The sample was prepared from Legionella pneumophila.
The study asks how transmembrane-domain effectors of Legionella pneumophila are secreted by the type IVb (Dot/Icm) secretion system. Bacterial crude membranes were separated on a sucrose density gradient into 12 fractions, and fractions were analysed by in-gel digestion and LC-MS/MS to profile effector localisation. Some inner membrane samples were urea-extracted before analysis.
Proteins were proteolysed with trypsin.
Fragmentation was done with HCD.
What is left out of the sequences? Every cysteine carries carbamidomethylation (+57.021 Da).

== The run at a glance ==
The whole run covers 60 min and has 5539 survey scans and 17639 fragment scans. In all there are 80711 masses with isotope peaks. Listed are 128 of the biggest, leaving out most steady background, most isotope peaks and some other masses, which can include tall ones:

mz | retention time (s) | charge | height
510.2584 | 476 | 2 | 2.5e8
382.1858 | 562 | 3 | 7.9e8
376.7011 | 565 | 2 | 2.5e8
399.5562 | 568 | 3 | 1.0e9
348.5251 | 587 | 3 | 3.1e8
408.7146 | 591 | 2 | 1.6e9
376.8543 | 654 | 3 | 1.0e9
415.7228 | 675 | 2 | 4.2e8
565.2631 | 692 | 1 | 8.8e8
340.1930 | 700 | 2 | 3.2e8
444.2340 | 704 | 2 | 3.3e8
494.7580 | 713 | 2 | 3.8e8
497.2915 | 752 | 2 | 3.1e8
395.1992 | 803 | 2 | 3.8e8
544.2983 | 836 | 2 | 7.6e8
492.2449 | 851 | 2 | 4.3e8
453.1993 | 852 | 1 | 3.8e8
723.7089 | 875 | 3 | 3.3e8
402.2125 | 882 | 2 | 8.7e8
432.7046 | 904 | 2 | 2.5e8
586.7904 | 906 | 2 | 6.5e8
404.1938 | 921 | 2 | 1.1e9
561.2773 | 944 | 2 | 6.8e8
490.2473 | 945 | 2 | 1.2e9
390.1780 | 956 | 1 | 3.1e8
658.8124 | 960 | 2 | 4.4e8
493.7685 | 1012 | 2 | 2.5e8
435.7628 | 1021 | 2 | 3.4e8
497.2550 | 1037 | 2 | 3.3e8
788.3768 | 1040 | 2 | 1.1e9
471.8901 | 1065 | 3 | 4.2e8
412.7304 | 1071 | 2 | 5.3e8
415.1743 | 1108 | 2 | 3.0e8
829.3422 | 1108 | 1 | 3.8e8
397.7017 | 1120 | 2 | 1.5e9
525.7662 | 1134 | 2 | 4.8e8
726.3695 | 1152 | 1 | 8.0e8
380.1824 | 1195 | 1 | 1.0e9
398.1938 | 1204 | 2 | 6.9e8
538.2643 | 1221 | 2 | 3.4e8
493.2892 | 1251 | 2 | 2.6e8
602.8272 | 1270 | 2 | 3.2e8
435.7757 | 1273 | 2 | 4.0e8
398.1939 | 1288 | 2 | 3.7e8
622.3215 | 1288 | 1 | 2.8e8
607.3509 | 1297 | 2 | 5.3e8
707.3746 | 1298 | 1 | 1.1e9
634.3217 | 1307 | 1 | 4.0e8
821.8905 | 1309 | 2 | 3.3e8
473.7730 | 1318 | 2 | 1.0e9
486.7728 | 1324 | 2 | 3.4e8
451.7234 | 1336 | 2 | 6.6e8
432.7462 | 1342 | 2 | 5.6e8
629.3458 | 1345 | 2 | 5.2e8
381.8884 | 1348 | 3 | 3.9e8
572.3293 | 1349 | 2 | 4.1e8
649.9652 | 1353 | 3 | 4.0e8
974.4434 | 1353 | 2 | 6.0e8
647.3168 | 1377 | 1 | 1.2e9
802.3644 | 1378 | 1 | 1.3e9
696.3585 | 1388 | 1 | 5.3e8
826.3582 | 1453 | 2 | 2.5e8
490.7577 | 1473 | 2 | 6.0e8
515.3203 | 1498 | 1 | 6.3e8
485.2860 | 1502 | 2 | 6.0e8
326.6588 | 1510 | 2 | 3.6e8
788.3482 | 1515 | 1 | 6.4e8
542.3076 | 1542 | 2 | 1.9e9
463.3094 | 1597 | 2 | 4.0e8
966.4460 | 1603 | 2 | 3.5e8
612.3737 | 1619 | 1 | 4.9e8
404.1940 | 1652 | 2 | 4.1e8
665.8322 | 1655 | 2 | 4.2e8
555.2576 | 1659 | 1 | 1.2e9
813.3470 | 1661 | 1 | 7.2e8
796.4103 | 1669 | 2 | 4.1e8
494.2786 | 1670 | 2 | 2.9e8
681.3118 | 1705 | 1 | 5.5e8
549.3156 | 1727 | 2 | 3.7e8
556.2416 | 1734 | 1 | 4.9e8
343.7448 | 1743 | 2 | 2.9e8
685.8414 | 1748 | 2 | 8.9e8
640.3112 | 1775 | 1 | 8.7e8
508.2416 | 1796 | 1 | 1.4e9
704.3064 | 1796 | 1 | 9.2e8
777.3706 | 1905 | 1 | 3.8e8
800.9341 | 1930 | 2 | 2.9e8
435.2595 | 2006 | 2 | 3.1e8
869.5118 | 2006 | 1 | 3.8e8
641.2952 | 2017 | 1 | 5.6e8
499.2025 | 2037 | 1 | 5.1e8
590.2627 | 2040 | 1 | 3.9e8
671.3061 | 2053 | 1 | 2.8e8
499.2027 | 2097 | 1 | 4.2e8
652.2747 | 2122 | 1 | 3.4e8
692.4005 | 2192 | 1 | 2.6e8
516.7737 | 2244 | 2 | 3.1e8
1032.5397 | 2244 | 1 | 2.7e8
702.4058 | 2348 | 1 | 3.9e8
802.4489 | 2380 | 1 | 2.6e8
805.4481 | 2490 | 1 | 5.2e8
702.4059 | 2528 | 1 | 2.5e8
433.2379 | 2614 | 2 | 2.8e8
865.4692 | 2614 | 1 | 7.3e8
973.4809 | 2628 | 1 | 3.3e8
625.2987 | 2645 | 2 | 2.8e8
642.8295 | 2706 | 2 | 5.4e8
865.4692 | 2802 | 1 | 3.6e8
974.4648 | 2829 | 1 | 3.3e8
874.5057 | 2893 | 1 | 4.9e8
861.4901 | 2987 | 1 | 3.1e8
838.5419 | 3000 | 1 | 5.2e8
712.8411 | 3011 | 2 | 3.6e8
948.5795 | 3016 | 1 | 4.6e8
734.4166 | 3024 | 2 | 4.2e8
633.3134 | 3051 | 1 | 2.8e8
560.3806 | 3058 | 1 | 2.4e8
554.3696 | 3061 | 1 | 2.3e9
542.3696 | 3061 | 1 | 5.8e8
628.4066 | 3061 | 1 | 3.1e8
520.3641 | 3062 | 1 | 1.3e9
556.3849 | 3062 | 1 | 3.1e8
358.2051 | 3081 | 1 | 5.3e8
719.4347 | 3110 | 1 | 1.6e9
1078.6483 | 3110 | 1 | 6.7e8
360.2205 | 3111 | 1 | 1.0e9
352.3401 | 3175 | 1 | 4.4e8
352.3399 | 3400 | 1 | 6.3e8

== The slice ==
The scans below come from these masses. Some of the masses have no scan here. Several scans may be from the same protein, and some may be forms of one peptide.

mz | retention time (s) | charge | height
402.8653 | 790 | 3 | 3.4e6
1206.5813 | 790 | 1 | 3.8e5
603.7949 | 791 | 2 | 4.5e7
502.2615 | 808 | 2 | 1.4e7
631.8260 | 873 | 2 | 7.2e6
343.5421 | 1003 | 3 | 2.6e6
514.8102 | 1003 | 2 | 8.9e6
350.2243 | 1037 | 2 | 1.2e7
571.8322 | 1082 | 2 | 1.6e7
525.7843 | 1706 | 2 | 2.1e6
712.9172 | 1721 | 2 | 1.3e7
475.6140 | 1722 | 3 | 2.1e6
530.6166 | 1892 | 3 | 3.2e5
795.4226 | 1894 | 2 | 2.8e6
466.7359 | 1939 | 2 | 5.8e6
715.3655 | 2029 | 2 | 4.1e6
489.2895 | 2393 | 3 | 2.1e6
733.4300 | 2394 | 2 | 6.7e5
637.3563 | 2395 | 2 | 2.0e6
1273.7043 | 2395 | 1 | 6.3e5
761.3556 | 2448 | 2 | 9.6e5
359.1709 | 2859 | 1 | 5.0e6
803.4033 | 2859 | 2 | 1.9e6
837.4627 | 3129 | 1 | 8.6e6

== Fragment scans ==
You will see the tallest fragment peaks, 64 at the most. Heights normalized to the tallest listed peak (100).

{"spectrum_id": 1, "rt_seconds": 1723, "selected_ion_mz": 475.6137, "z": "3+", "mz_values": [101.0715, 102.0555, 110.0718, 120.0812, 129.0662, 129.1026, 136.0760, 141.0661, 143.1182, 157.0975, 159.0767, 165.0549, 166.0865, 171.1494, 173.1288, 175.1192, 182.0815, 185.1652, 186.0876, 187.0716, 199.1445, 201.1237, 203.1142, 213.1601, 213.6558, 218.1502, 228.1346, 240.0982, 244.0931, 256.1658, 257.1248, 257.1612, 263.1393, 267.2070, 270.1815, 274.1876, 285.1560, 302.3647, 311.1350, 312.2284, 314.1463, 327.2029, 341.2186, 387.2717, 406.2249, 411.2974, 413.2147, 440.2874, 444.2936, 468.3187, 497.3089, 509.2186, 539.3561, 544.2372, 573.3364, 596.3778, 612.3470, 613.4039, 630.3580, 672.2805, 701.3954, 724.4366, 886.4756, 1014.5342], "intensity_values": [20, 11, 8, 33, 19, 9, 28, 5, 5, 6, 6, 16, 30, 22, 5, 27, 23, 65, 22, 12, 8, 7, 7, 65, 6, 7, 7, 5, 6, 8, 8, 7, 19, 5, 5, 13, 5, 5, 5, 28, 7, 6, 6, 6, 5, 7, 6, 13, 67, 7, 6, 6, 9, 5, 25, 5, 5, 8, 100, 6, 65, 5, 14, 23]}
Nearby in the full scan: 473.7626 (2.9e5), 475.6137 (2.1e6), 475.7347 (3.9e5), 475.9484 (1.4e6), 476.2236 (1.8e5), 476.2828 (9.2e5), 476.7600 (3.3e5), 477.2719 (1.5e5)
What each peak is:
| m/z | ion |
|---|---|
| 101.07 | Imm-Q |
| 102.06 | Imm-E |
| 129.07 | int(GA) |
| 129.10 | int(VG-28) |
| 157.10 | int(VG) |
| 159.08 | int(GE-28) |
| 171.15 | int(VV-28) |
| 175.12 | y1 |
| 185.17 | a2 |
| 186.09 | int(GQ) |
| 187.07 | int(GE) |
| 199.14 | int(VV) |
| 213.16 | b2 |
| 228.13 | int(VGA) |
| 244.09 | int(GEG) |
| 256.17 | int(VVG) |
| 257.12 | int(AGQ) |
| 257.16 | y2-17 |
| 270.18 | int(GLV) |
| 274.19 | y2 |
| 285.16 | int(VGAG) |
| 312.23 | b3 |
| 314.15 | int(GAGQ) |
| 327.20 | int(VVGA) |
| 387.27 | y3 |
| 406.22 | y8-18^2+ |
| 411.30 | b4 |
| 444.29 | y4 |
| 468.32 | b5 |
| 539.36 | b6 |
| 573.34 | y5 |
| 596.38 | b7 |
| 612.35 | y6-18 |
| 630.36 | y6 |
| 701.40 | y7 |
| 724.44 | b8 |
| 886.48 | y9 |
| 1014.53 | y11 |
Candidate: VLVVGAGQAGEGLVR
Estimated confidence: 99%
Lower-ranked matches: none

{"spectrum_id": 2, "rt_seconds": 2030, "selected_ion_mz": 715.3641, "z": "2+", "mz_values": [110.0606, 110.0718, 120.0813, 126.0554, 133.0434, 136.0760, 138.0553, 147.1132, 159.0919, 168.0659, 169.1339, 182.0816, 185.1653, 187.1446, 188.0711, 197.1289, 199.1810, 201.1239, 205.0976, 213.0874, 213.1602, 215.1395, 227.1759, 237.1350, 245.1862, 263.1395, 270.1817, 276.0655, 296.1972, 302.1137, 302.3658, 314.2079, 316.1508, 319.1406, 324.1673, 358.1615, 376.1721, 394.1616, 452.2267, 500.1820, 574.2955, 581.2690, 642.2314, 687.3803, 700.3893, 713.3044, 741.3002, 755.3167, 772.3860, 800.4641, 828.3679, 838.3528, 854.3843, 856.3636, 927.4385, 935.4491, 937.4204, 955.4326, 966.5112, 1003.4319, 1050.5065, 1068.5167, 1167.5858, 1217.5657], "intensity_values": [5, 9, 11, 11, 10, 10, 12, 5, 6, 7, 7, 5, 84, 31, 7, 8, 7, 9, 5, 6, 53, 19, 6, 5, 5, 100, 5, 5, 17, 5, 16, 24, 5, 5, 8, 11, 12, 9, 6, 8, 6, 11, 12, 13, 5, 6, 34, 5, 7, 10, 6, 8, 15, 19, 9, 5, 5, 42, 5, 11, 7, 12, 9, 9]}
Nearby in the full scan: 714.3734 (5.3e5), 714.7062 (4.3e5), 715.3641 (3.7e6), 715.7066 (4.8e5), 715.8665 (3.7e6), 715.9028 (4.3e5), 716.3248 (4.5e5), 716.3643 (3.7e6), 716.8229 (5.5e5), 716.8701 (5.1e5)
What each peak is:
| m/z | ion |
|---|---|
| 110.07 | Imm-H |
| 120.08 | Imm-F |
| 133.04 | Imm-C(cam) |
| 169.13 | int(VP-28) |
| 185.17 | a2 |
| 187.14 | int(TL-28) |
| 197.13 | int(VP) |
| 201.12 | int(VT) |
| 213.16 | b2 |
| 215.14 | int(TL) |
| 237.14 | int(HV) |
| 263.14 | y2 |
| 296.20 | b3-18 |
| 314.21 | b3 |
| 324.17 | int(SHV) |
| 452.23 | int(QSHV) |
| 1003.43 | y8 |
| 1050.51 | b9-18 |
| 1068.52 | b9 |
| 1167.59 | b10 |
| 1217.57 | y10 |
Candidate: IVTLCEQSHVPF
Estimated confidence: 70%
Lower-ranked matches: none

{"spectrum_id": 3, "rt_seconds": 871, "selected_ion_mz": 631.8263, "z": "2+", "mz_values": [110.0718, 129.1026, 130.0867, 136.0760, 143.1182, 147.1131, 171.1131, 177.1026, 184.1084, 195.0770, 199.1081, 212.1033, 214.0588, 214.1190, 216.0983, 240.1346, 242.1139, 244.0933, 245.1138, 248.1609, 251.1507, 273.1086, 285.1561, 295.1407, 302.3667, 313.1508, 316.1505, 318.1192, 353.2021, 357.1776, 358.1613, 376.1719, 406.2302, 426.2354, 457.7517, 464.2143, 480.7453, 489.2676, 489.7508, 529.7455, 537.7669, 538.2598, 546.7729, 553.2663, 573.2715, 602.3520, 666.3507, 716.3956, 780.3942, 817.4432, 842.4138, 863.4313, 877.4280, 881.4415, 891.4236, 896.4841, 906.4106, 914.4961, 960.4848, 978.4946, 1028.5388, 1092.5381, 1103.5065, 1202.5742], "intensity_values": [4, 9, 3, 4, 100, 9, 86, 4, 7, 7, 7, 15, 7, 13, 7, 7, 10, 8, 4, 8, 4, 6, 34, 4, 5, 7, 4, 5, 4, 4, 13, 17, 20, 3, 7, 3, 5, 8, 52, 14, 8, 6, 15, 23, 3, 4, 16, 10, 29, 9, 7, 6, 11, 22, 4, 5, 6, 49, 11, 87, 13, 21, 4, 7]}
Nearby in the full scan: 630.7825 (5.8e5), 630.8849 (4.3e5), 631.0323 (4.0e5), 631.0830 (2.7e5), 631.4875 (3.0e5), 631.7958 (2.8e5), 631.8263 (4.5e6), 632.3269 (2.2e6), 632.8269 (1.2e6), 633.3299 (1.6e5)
What each peak is:
| m/z | ion |
|---|---|
| 129.10 | y1-18 |
| 130.09 | y1-17 |
| 143.12 | a2 |
| 147.11 | y1 |
| 171.11 | b2 |
| 184.11 | int(NP-28) |
| 199.11 | int(PT) |
| 212.10 | int(NP) |
| 214.12 | int(VN) |
| 216.10 | int(TN) |
| 248.16 | y2 |
| 285.16 | b3 |
| 295.14 | int(NPT-18) |
| 313.15 | int(NPT) |
| 406.23 | y4 |
| 426.24 | int(PTNI) |
| 457.75 | y9-64^2+ |
| 480.75 | y9-18^2+ |
| 489.27 | y5-64 |
| 489.75 | y9^2+ |
| 537.77 | y10-18^2+ |
| 538.26 | y10-17^2+ |
| 546.77 | y10^2+ |
| 553.27 | y5 |
| 573.27 | int(PTNIM[+15.9949]) |
| 602.35 | y6-64 |
| 666.35 | y6 |
| 716.40 | y7-64 |
| 780.39 | y7 |
| 817.44 | y8-64 |
| 863.43 | y8-18 |
| 881.44 | y8 |
| 914.50 | y9-64 |
| 960.48 | y9-18 |
| 978.49 | y9 |
| 1028.54 | y10-64 |
| 1092.54 | y10 |
Candidate: AVNPTNIM[+15.9949]GTTK
Estimated confidence: 99%
Lower-ranked matches: none

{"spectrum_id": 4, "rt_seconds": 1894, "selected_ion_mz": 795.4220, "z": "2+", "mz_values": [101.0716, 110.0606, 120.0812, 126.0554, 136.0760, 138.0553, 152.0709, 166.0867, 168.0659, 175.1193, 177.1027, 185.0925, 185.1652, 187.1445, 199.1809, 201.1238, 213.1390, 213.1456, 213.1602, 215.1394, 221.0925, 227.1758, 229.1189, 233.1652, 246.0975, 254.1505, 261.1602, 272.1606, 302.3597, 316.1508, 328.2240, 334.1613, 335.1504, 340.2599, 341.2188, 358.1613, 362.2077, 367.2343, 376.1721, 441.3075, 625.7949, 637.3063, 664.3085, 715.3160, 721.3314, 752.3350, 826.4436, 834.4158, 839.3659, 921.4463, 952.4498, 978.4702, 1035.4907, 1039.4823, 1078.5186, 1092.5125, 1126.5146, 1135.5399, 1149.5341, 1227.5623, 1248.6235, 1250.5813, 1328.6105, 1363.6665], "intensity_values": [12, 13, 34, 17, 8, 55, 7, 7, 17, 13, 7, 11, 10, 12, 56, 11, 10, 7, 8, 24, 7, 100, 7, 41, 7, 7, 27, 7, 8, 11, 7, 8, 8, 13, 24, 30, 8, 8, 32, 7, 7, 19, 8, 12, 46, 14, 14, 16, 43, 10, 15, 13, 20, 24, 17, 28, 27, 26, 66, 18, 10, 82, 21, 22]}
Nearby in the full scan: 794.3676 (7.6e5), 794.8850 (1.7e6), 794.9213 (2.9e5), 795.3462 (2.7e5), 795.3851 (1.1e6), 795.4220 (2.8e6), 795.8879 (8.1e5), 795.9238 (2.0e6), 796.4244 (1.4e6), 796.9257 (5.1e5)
What each peak is:
| m/z | ion |
|---|---|
| 175.12 | y1 |
| 187.14 | int(IT-28) |
| 199.18 | a2 |
| 201.12 | int(SI) |
| 215.14 | int(IT) |
| 227.18 | b2 |
| 254.15 | int(ITG-18) |
| 272.16 | int(ITG) |
| 328.22 | int(LIT) |
| 335.15 | y2 |
| 340.26 | b3 |
| 441.31 | b4 |
| 625.79 | y13^2+ |
| 664.31 | y5 |
| 721.33 | y6 |
| 834.42 | y7 |
| 921.45 | y8 |
| 978.47 | y9 |
| 1035.49 | y10 |
| 1092.51 | y11 |
| 1149.53 | y12 |
| 1250.58 | y13 |
| 1363.67 | y14 |
Candidate: ILITGGGGSIGSELCR
Estimated confidence: 99%
Lower-ranked matches: none
Probable co-eluting peptide: FLTTSSLSDFNNSR, charge 2, m/z 794.89; its peaks: b2 261.16, b3 362.21, y5 637.31, y6 752.34, y7 839.37, y8 952.45, y9 1039.48, y10 1126.51, y11 1227.56, y12 1328.61

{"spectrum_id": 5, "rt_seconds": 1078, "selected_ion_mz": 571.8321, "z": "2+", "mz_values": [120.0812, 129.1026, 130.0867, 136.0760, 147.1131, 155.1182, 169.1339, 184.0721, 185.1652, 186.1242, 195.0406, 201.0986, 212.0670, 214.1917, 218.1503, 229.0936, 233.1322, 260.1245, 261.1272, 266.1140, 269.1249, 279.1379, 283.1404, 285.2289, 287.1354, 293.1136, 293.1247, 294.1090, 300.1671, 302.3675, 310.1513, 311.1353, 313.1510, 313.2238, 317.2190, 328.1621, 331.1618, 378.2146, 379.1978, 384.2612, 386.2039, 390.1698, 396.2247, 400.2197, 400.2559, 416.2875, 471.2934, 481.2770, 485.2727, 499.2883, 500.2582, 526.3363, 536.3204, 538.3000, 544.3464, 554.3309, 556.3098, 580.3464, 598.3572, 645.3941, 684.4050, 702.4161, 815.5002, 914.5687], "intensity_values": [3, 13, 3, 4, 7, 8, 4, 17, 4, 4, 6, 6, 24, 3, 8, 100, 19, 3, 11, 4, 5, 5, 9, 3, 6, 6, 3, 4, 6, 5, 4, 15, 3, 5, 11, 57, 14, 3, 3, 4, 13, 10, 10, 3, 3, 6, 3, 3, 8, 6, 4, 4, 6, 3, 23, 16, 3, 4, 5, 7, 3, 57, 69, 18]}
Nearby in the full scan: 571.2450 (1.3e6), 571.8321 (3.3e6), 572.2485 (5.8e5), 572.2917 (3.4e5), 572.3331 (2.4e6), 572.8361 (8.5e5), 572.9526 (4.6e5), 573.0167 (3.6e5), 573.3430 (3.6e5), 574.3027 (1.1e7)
What each peak is:
| m/z | ion |
|---|---|
| 129.10 | y1-18 |
| 130.09 | y1-17 |
| 147.11 | y1 |
| 201.10 | a2 |
| 212.07 | b2-17 |
| 218.15 | y2 |
| 229.09 | b2 |
| 269.12 | int(GTQ-18) |
| 287.14 | int(GTQ) |
| 300.17 | a3 |
| 310.15 | b3-18 |
| 311.14 | b3-17 |
| 317.22 | y3 |
| 328.16 | b3 |
| 386.20 | int(GTQV) |
| 400.22 | int(IGTQ) |
| 416.29 | y4 |
| 544.35 | y5 |
| 645.39 | y6 |
| 684.41 | y7-18 |
| 702.42 | y7 |
| 815.50 | y8 |
| 914.57 | y9 |
Candidate: NNVIGTQVVAK
Estimated confidence: 99%
Lower-ranked matches: none

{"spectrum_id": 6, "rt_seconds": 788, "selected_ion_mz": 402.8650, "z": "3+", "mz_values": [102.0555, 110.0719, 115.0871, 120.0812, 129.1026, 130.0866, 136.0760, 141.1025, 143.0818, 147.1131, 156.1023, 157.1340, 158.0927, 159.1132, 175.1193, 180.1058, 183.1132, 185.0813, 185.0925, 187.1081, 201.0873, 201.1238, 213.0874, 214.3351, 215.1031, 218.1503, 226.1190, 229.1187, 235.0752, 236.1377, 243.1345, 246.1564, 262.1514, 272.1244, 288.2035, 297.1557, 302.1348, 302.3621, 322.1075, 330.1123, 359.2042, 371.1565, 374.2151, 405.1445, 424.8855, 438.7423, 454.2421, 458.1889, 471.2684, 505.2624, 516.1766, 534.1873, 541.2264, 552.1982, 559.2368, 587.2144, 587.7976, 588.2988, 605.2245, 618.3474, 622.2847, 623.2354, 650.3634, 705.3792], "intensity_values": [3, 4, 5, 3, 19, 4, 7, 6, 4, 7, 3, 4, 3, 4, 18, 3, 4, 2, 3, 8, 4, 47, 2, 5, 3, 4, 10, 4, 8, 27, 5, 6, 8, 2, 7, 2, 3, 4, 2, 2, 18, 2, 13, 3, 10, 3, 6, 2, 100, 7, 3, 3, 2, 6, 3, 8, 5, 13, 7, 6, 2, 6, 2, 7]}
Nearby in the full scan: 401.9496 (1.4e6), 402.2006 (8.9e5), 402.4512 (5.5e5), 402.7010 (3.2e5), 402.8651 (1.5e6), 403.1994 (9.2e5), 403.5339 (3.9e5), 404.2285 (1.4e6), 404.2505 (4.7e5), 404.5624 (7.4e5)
What each peak is:
| m/z | ion |
|---|---|
| 102.06 | Imm-E |
| 158.09 | y1-17 |
| 175.12 | y1 |
| 201.09 | int(EA) |
| 226.12 | int(PQ) |
| 235.08 | b2 |
| 236.14 | y4^2+ |
| 246.16 | y2 |
| 297.16 | int(PQA) |
| 302.13 | int(TEA) |
| 322.11 | b3 |
| 374.22 | y3 |
| 405.14 | b4-18 |
| 454.24 | y4-17 |
| 471.27 | y4 |
| 534.19 | b5-18 |
| 552.20 | b5 |
| 559.24 | b6-64 |
| 605.22 | b6-18 |
| 623.24 | b6 |
Candidate: M[+15.9949]SSTEAIPQAR
Estimated confidence: 99%
Lower-ranked matches: none

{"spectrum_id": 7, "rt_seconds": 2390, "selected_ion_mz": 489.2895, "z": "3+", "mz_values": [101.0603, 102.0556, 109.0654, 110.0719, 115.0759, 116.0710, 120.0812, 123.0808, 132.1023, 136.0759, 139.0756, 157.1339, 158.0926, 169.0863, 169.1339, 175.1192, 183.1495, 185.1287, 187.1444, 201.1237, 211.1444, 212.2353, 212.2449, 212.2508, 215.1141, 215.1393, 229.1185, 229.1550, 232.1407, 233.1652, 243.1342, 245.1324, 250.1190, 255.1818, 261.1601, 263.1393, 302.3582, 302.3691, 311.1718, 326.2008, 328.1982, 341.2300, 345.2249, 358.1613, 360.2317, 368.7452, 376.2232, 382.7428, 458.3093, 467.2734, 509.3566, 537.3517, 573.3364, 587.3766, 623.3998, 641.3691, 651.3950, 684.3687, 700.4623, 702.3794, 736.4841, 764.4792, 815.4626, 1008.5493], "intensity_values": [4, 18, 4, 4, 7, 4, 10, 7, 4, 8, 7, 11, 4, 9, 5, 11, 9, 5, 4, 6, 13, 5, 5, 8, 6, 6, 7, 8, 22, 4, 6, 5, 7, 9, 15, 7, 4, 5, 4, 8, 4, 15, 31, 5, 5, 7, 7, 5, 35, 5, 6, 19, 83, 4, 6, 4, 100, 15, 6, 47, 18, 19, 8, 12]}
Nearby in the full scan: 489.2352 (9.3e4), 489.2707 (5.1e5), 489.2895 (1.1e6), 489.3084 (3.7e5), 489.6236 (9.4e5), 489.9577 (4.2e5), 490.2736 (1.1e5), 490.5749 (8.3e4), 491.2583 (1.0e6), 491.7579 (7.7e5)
What each peak is:
| m/z | ion |
|---|---|
| 102.06 | Imm-E |
| 157.13 | a2 |
| 158.09 | y1-17 |
| 175.12 | y1 |
| 185.13 | b2 |
| 201.12 | int(DL-28) |
| 215.11 | y2-17 |
| 215.14 | int(IE-28) |
| 229.12 | int(DL) |
| 232.14 | y2 |
| 243.13 | int(IE) |
| 311.17 | int(PVN) |
| 326.20 | b6^2+ |
| 328.20 | y3-17 |
| 341.23 | b3 |
| 345.22 | y3 |
| 358.16 | int(IED) |
| 382.74 | b7^2+ |
| 458.31 | y4 |
| 467.27 | int(RPVN) |
| 509.36 | a5 |
| 537.35 | b5 |
| 573.34 | y5 |
| 623.40 | a6 |
| 641.37 | y11^2+ |
| 651.40 | b6 |
| 684.37 | y6-18 |
| 702.38 | y6 |
| 736.48 | a7 |
| 764.48 | b7 |
| 815.46 | y7 |
| 1008.55 | b9 |
Candidate: ALRPVNIEDLLGR
Estimated confidence: 99%
Lower-ranked matches: none

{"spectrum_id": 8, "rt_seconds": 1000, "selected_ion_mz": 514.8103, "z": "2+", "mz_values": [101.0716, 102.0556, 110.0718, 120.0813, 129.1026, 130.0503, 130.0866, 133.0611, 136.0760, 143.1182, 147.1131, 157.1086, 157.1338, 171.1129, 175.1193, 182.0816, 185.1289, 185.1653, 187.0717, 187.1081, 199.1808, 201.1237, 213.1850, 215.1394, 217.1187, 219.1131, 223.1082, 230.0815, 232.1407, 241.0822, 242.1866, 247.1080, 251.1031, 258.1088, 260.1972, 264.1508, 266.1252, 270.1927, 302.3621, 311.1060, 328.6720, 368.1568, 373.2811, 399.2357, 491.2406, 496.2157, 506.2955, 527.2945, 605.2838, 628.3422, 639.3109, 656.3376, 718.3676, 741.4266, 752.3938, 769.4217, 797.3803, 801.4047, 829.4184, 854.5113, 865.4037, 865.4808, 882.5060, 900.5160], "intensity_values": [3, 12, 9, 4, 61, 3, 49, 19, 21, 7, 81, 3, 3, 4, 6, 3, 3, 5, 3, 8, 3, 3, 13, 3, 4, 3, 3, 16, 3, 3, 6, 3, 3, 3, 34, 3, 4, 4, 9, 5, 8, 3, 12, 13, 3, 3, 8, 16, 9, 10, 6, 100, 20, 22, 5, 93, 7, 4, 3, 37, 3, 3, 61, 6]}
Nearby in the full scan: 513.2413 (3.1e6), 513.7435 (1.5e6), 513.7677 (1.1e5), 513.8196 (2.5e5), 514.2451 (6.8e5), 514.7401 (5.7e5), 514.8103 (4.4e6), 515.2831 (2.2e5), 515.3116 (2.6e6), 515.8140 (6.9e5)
What each peak is:
| m/z | ion |
|---|---|
| 101.07 | Imm-Q |
| 102.06 | Imm-E |
| 129.10 | y1-18 |
| 130.09 | y1-17 |
| 147.11 | y1 |
| 242.19 | y2-18 |
| 258.11 | int(EQ) |
| 260.20 | y2 |
| 264.15 | b4^2+ |
| 270.19 | b2 |
| 328.67 | b5^2+ |
| 373.28 | y3 |
| 399.24 | b3 |
| 506.30 | precursor-17^2+ |
| 527.29 | b4 |
| 628.34 | a5 |
| 639.31 | b5-17 |
| 656.34 | b5 |
| 741.43 | a6 |
| 752.39 | b6-17 |
| 769.42 | b6 |
| 854.51 | a7 |
| 865.48 | b7-17 |
| 882.51 | b7 |
Candidate: RIEQELLK
Estimated confidence: 99%
Lower-ranked matches: none

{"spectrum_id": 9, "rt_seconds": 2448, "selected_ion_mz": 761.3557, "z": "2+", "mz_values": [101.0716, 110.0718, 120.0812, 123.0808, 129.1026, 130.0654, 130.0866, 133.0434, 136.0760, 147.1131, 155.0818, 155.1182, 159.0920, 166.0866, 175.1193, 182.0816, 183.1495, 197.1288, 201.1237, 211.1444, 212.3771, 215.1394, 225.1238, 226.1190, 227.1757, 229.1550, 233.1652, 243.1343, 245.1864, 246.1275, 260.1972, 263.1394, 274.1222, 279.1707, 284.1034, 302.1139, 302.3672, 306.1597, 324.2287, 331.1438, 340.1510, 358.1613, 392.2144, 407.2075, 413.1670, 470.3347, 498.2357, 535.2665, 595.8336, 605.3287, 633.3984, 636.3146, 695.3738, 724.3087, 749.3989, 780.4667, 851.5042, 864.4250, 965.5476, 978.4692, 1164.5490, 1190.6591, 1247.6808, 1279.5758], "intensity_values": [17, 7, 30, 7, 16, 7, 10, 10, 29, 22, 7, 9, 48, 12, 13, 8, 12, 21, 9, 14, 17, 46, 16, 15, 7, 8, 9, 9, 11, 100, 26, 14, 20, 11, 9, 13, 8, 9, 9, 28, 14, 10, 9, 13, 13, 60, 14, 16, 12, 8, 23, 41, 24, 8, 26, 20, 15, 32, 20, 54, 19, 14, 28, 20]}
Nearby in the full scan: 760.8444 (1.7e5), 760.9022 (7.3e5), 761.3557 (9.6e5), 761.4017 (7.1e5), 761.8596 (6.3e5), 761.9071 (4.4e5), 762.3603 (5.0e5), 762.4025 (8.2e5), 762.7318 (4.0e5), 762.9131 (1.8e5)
What each peak is:
| m/z | ion |
|---|---|
| 101.07 | Imm-Q |
| 159.09 | Imm-W |
| 175.12 | y1 |
| 215.14 | a2 |
| 225.12 | b2-18 |
| 243.13 | b2 |
| 306.16 | y2 |
| 340.15 | b3-18 |
| 358.16 | b3 |
| 407.21 | y3 |
| 535.27 | y4 |
| 636.31 | y5 |
| 749.40 | y6 |
| 864.43 | y7 |
| 978.47 | y8 |
| 1164.55 | y9 |
| 1279.58 | y10 |
Candidate: ELDWNDLTQTMR
Estimated confidence: 99%
Lower-ranked matches: none

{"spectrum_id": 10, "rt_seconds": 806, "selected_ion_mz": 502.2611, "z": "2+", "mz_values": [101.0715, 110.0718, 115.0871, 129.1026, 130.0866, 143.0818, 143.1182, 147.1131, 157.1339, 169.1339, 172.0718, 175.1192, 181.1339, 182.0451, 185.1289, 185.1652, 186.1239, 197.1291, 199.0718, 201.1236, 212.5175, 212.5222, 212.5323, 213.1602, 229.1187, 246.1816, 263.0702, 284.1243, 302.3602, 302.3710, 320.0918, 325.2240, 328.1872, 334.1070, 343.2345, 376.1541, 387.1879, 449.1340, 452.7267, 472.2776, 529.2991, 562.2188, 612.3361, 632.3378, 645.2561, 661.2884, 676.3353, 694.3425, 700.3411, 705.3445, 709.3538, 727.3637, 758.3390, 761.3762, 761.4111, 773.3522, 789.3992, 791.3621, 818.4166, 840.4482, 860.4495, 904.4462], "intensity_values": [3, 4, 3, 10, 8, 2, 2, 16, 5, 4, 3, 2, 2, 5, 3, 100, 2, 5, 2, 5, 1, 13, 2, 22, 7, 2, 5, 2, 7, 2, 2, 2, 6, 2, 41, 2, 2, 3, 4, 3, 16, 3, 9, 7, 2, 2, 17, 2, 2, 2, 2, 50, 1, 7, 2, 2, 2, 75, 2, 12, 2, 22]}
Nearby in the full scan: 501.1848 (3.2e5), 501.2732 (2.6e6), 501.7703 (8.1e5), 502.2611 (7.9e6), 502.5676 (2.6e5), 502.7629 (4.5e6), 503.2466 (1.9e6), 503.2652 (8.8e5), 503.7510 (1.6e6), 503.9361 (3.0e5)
What each peak is:
| m/z | ion |
|---|---|
| 129.10 | y1-18 |
| 130.09 | y1-17 |
| 147.11 | y1 |
| 169.13 | int(PV-28) |
| 185.17 | a2 |
| 197.13 | int(PV) |
| 201.12 | int(LD-28) |
| 213.16 | b2 |
| 229.12 | int(LD) |
| 246.18 | y2 |
| 263.07 | int(DM[+15.9949]) |
| 284.12 | int(GEP) |
| 320.09 | int(DM[+15.9949]G) |
| 325.22 | y3-18 |
| 328.19 | b3 |
| 334.11 | int(M[+15.9949]GE) |
| 343.23 | y3 |
| 376.15 | int(LDM[+15.9949]) |
| 449.13 | int(DM[+15.9949]GE) |
| 452.73 | y8^2+ |
| 472.28 | y4 |
| 529.30 | y5 |
| 612.34 | y6-64 |
| 661.29 | b6 |
| 676.34 | y6 |
| 694.34 | b7-64 |
| 727.36 | y7-64 |
| 758.34 | b7 |
| 773.35 | y7-18 |
| 791.36 | y7 |
| 840.45 | y8-64 |
| 904.45 | y8 |
Candidate: VLDM[+15.9949]GEPVK
Estimated confidence: 99%
Lower-ranked matches: none

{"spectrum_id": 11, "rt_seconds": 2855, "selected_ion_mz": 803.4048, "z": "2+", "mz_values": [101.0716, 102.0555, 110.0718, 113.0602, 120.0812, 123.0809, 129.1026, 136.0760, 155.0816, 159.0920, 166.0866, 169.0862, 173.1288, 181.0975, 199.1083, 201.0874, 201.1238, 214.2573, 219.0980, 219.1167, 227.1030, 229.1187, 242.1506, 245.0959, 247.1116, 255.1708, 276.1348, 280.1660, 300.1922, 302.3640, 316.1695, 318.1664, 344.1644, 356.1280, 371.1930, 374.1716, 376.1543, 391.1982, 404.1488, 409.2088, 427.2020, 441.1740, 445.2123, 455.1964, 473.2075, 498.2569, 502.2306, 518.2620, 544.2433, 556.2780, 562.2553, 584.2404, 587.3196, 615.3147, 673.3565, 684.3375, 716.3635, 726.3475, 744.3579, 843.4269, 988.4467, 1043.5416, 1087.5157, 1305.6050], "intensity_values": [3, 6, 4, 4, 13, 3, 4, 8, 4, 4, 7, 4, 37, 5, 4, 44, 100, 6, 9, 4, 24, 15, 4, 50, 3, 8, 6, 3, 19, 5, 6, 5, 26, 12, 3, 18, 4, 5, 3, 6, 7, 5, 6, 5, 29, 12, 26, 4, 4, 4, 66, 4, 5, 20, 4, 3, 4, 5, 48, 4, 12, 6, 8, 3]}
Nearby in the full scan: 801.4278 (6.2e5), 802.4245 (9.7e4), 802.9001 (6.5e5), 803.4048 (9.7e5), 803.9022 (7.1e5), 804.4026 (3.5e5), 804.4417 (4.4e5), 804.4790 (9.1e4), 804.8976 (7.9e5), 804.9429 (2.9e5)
What each peak is:
| m/z | ion |
|---|---|
| 101.07 | Imm-Q |
| 102.06 | Imm-E |
| 120.08 | Imm-F |
| 173.13 | a2 |
| 201.09 | y2-18 |
| 201.12 | b2 |
| 219.10 | y2 |
| 300.19 | b3 |
| 318.17 | y3 |
| 344.16 | int(PM[+15.9949]V) |
| 371.19 | int(QLE) |
| 374.17 | int(PEF) |
| 376.15 | int(M[+15.9949]VE) |
| 473.21 | int(EPM[+15.9949]V) |
| 498.26 | y5-64 |
| 502.23 | int(PEFQ) |
| 518.26 | int(EFQL) |
| 544.24 | y5-18 |
| 562.26 | y5 |
| 615.31 | int(PEFQL) |
| 673.36 | b6 |
| 744.36 | int(PEFQLE) |
| 1043.54 | b9 |
| 1305.61 | y11 |
Candidate: SLVPEFQLEPM[+15.9949]VEA as its M+1 isotope
Estimated confidence: 60%
Lower-ranked matches: none

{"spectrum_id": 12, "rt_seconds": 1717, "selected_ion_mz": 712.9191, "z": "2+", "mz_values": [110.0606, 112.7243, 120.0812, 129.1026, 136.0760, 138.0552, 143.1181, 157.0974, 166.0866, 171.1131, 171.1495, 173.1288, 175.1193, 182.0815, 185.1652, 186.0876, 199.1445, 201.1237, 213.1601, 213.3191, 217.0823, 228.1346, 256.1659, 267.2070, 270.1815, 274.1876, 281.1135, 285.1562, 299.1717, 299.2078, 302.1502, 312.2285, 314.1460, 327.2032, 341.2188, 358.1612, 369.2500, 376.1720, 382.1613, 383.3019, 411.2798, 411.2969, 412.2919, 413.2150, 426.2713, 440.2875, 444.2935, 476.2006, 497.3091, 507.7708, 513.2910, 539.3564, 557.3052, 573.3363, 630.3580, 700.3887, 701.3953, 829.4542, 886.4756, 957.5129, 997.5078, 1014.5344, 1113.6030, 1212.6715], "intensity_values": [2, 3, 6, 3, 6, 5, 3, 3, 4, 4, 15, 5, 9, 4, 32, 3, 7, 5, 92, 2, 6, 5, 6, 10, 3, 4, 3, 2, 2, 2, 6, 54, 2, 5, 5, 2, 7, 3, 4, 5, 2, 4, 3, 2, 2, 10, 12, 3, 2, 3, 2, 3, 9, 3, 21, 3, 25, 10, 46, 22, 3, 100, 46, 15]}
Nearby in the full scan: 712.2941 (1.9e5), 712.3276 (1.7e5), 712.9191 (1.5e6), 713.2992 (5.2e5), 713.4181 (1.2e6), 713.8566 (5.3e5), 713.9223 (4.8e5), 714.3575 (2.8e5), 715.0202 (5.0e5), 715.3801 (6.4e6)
The same neutral mass as scan 1, in a different charge state and at about the same time. Recurring here: that scan's y1, y2, y4, y5, y6, y7, y9 and y11.
What each peak is:
| m/z | ion |
|---|---|
| 129.10 | int(VG-28) |
| 143.12 | int(GL-28) |
| 157.10 | int(VG) |
| 171.11 | int(GL) |
| 171.15 | int(VV-28) |
| 175.12 | y1 |
| 185.17 | a2 |
| 186.09 | int(GQ) |
| 199.14 | int(VV) |
| 213.16 | b2 |
| 228.13 | int(VGA) |
| 256.17 | int(VVG) |
| 270.18 | int(GLV) |
| 274.19 | y2 |
| 285.16 | int(VGAG) |
| 312.23 | b3 |
| 314.15 | int(GAGQ) |
| 327.20 | int(VVGA) |
| 369.25 | int(LVVG) |
| 383.30 | a4 |
| 411.30 | b4 |
| 444.29 | y4 |
| 507.77 | y11^2+ |
| 539.36 | b6 |
| 557.31 | y12^2+ |
| 573.34 | y5 |
| 630.36 | y6 |
| 701.40 | y7 |
| 829.45 | y8 |
| 886.48 | y9 |
| 957.51 | y10 |
| 997.51 | y11-17 |
| 1014.53 | y11 |
| 1113.60 | y12 |
| 1212.67 | y13 |
Candidate: VLVVGAGQAGEGLVR
Estimated confidence: 99%
Lower-ranked matches: none

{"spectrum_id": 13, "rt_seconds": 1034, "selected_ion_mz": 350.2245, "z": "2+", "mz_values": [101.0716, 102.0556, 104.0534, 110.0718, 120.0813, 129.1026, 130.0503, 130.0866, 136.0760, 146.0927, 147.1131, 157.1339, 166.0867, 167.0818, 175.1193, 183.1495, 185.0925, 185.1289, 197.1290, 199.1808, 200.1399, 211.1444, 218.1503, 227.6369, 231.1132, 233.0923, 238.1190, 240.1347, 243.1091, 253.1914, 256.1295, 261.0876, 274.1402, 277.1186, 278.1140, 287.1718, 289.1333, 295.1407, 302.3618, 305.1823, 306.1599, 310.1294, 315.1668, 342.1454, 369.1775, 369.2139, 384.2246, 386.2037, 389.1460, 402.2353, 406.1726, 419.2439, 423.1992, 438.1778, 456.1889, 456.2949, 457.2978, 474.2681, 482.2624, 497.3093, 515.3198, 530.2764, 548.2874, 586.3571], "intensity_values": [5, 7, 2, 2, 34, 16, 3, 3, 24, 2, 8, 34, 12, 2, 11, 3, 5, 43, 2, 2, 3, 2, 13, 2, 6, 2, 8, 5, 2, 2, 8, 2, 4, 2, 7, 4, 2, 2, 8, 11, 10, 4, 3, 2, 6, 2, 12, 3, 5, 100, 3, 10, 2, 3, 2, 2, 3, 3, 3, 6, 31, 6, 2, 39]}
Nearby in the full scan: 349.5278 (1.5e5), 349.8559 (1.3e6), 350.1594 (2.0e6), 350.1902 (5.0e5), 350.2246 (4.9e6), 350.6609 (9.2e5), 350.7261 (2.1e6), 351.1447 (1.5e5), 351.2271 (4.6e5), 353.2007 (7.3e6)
What each peak is:
| m/z | ion |
|---|---|
| 129.10 | y1-18 |
| 130.09 | y1-17 |
| 147.11 | y1 |
| 157.13 | a2 |
| 167.08 | int(PS-18) |
| 183.15 | int(IP-28) |
| 185.09 | int(PS) |
| 185.13 | b2 |
| 200.14 | y2-18 |
| 211.14 | int(IP) |
| 218.15 | y2 |
| 238.12 | int(PSA-18) |
| 256.13 | int(PSA) |
| 287.17 | y3-18 |
| 305.18 | y3 |
| 369.21 | int(AIPS) |
| 384.22 | y4-18 |
| 402.24 | y4 |
| 497.31 | y5-18 |
| 515.32 | y5 |
| 586.36 | y6 |
Candidate: IAIPSAK
Estimated confidence: 99%
Lower-ranked matches: none

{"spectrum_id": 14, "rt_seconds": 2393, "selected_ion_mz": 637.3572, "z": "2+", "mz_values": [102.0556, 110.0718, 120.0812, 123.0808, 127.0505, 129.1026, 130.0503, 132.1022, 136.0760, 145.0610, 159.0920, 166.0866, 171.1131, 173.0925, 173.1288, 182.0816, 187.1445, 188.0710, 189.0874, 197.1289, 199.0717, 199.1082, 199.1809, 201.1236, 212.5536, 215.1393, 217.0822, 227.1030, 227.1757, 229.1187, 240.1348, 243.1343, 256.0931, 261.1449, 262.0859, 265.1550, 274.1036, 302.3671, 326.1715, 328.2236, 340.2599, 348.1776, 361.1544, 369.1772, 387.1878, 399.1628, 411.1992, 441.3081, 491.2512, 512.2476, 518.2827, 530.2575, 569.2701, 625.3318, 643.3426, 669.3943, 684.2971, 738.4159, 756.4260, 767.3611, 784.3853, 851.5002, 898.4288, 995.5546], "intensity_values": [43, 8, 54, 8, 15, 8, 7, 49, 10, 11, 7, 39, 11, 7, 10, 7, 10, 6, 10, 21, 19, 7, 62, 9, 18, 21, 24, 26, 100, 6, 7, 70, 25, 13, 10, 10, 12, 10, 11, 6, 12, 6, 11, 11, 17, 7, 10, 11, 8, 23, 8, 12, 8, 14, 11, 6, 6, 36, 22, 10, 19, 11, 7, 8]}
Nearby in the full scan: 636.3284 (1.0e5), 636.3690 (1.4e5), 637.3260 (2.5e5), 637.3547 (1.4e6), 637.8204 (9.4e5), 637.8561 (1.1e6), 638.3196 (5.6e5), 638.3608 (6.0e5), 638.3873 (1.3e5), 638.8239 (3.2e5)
Relative to scan 4, the neutral mass is about 316.13 Da lighter. Shared peaks include scan 4's b2, b3 and b4. Shifted by that mass: that scan's y5 to 348.18 (y3 here), y7 to 518.28 (y5 here).
What each peak is:
| m/z | ion |
|---|---|
| 102.06 | Imm-E |
| 132.10 | y1 |
| 199.18 | a2 |
| 227.18 | b2 |
| 243.13 | y2-18 |
| 256.09 | int(GSE-18) |
| 261.14 | y2 |
| 274.10 | int(GSE) |
| 328.22 | int(LIT) |
| 340.26 | b3 |
| 348.18 | y3 |
| 387.19 | y4-18 |
| 441.31 | b4 |
| 518.28 | y5 |
| 669.39 | b8 |
| 738.42 | b9-18 |
| 756.43 | b9 |
| 851.50 | b10-18 |
| 995.55 | b12-18 |
Candidate: ILITGGGGSIGSEL
Estimated confidence: 99%
Lower-ranked matches: none

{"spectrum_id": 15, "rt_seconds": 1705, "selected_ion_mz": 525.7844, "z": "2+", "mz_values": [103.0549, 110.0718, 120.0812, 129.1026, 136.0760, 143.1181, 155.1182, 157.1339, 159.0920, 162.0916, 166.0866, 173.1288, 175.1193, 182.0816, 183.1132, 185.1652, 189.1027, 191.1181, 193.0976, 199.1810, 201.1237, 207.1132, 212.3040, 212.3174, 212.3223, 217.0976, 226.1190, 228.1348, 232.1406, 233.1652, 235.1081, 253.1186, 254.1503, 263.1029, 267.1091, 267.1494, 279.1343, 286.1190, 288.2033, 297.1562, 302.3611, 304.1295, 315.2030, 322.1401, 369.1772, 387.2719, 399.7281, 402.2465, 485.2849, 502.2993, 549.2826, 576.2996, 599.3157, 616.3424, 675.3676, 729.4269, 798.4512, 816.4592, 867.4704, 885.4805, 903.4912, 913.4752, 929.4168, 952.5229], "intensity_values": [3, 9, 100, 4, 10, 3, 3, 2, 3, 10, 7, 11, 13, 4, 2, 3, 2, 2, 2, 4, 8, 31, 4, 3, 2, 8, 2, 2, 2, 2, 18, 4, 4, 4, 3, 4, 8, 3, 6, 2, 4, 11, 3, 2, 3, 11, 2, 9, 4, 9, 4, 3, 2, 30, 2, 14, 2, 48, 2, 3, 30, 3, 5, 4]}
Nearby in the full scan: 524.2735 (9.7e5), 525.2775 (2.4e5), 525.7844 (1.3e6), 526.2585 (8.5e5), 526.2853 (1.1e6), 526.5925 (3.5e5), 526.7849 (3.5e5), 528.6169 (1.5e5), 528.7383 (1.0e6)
What each peak is:
| m/z | ion |
|---|---|
| 120.08 | Imm-F |
| 173.13 | int(SL-28) |
| 175.12 | y1 |
| 183.11 | int(SL-18) |
| 201.12 | int(SL) |
| 207.11 | a2 |
| 217.10 | b2-18 |
| 228.13 | int(LN) |
| 235.11 | b2 |
| 288.20 | y2 |
| 304.13 | b3-18 |
| 322.14 | b3 |
| 387.27 | y3 |
| 399.73 | y7-18^2+ |
| 502.30 | y4 |
| 599.32 | y5-17 |
| 616.34 | y5 |
| 729.43 | y6 |
| 798.45 | y7-18 |
| 816.46 | y7 |
| 885.48 | y8-18 |
| 903.49 | y8 |
Candidate: FSSLNDVIR
Estimated confidence: 99%
Lower-ranked matches: none

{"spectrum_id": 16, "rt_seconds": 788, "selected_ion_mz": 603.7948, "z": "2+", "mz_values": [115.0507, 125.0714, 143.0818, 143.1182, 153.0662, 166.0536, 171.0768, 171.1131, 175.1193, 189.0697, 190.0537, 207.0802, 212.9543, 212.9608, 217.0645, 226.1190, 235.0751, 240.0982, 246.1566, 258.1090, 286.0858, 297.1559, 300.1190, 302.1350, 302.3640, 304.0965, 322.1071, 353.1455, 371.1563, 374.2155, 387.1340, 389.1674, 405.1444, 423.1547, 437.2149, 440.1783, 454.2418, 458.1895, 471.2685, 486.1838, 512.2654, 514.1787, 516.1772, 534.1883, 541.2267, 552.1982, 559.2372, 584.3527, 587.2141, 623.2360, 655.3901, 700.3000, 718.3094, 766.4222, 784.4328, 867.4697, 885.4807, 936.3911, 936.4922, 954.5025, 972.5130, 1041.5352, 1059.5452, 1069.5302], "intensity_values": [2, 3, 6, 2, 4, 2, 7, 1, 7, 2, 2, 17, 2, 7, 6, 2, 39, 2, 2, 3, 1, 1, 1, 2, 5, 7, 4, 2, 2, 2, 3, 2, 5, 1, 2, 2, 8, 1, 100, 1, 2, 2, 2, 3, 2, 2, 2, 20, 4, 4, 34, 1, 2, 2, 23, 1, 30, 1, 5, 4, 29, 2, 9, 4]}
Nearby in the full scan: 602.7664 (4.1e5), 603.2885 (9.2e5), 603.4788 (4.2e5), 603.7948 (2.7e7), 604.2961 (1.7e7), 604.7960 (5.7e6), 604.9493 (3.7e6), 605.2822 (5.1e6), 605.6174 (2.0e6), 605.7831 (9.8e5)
Same neutral mass as scan 6, at another charge and at about the same time. The peaks in common include that scan's b2, b3, b5, b6, y1, y2, y3 and y4.
What each peak is:
| m/z | ion |
|---|---|
| 171.08 | b2-64 |
| 175.12 | y1 |
| 207.08 | a2 |
| 217.06 | b2-18 |
| 226.12 | int(PQ) |
| 235.08 | b2 |
| 246.16 | y2 |
| 258.11 | b3-64 |
| 297.16 | int(PQA) |
| 302.14 | int(TEA) |
| 304.10 | b3-18 |
| 322.11 | b3 |
| 374.22 | y3 |
| 389.17 | int(STEA) |
| 405.14 | b4-18 |
| 423.15 | b4 |
| 454.24 | y4-17 |
| 471.27 | y4 |
| 534.19 | b5-18 |
| 552.20 | b5 |
| 559.24 | b6-64 |
| 584.35 | y5 |
| 623.24 | b6 |
| 655.39 | y6 |
| 718.31 | b7-18 |
| 766.42 | y7-18 |
| 784.43 | y7 |
| 867.47 | y8-18 |
| 885.48 | y8 |
| 954.50 | y9-18 |
| 972.51 | y9 |
| 1041.54 | y10-18 |
| 1059.55 | y10 |
Candidate: M[+15.9949]SSTEAIPQAR
Estimated confidence: 99%
Lower-ranked matches: none

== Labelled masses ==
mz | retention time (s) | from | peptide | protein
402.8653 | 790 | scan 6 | M[+15.9949]SSTEAIPQAR | Outer membrane protein TolC (Q5ZXN2)
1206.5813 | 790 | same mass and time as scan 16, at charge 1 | M[+15.9949]SSTEAIPQAR | Outer membrane protein TolC (Q5ZXN2)
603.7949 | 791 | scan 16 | M[+15.9949]SSTEAIPQAR | Outer membrane protein TolC (Q5ZXN2)
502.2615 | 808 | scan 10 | VLDM[+15.9949]GEPVK | Nucleoside-diphosphate sugar epimerase/dehydratase (A0AAN5PG05)
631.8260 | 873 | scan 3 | AVNPTNIM[+15.9949]GTTK | Nucleoside-diphosphate sugar epimerase/dehydratase (A0AAN5PG05)
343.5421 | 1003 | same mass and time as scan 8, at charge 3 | RIEQELLK | Nucleoside-diphosphate sugar epimerase/dehydratase (A0AAN5PG05)
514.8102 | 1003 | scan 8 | RIEQELLK | Nucleoside-diphosphate sugar epimerase/dehydratase (A0AAN5PG05)
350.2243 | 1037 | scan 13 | IAIPSAK | Nucleoside-diphosphate sugar epimerase/dehydratase (A0AAN5PG05)
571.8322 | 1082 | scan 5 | NNVIGTQVVAK | Nucleoside-diphosphate sugar epimerase/dehydratase (A0AAN5PG05)
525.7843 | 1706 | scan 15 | FSSLNDVIR | Nucleoside-diphosphate sugar epimerase/dehydratase (A0AAN5PG05)
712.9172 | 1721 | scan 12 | VLVVGAGQAGEGLVR | Nucleoside-diphosphate sugar epimerase/dehydratase (A0AAN5PG05)
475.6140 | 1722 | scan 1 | VLVVGAGQAGEGLVR | Nucleoside-diphosphate sugar epimerase/dehydratase (A0AAN5PG05)
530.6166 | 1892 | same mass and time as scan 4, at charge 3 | ILITGGGGSIGSELCR | Nucleoside-diphosphate sugar epimerase/dehydratase (A0AAN5PG05)
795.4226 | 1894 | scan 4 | ILITGGGGSIGSELCR | Nucleoside-diphosphate sugar epimerase/dehydratase (A0AAN5PG05)
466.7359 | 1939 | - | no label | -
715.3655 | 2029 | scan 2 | IVTLCEQSHVPF (uncertain) | Nucleoside-diphosphate sugar epimerase/dehydratase (A0AAN5PG05), if the peptide is right
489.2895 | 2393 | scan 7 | ALRPVNIEDLLGR | Nucleoside-diphosphate sugar epimerase/dehydratase (A0AAN5PG05)
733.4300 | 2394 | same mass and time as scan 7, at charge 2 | ALRPVNIEDLLGR | Nucleoside-diphosphate sugar epimerase/dehydratase (A0AAN5PG05)
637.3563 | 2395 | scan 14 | ILITGGGGSIGSEL | Nucleoside-diphosphate sugar epimerase/dehydratase (A0AAN5PG05)
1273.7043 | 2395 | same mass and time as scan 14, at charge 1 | ILITGGGGSIGSEL | Nucleoside-diphosphate sugar epimerase/dehydratase (A0AAN5PG05)
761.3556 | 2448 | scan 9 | ELDWNDLTQTMR | Nucleoside-diphosphate sugar epimerase/dehydratase (A0AAN5PG05)
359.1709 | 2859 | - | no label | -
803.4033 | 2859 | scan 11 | SLVPEFQLEPM[+15.9949]VEA as its M+1 isotope (uncertain) | Nucleoside-diphosphate sugar epimerase/dehydratase (A0AAN5PG05), if the peptide is right
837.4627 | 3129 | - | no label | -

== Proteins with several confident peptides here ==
- Scans 1, 3, 4, 5, 7, 8, 9, 10, 12, 13, 14 and 15: 11 peptides of Nucleoside-diphosphate sugar epimerase/dehydratase (JBJ86_05080, A0AAN5PG05). These scans cover residues 82-90, 157-171, 222-228, 264-276, 295-310, 332-339, 393-403, 421-432, 514-522 and 581-592 of its 625 residues. Scans 2 and 11 may belong here too.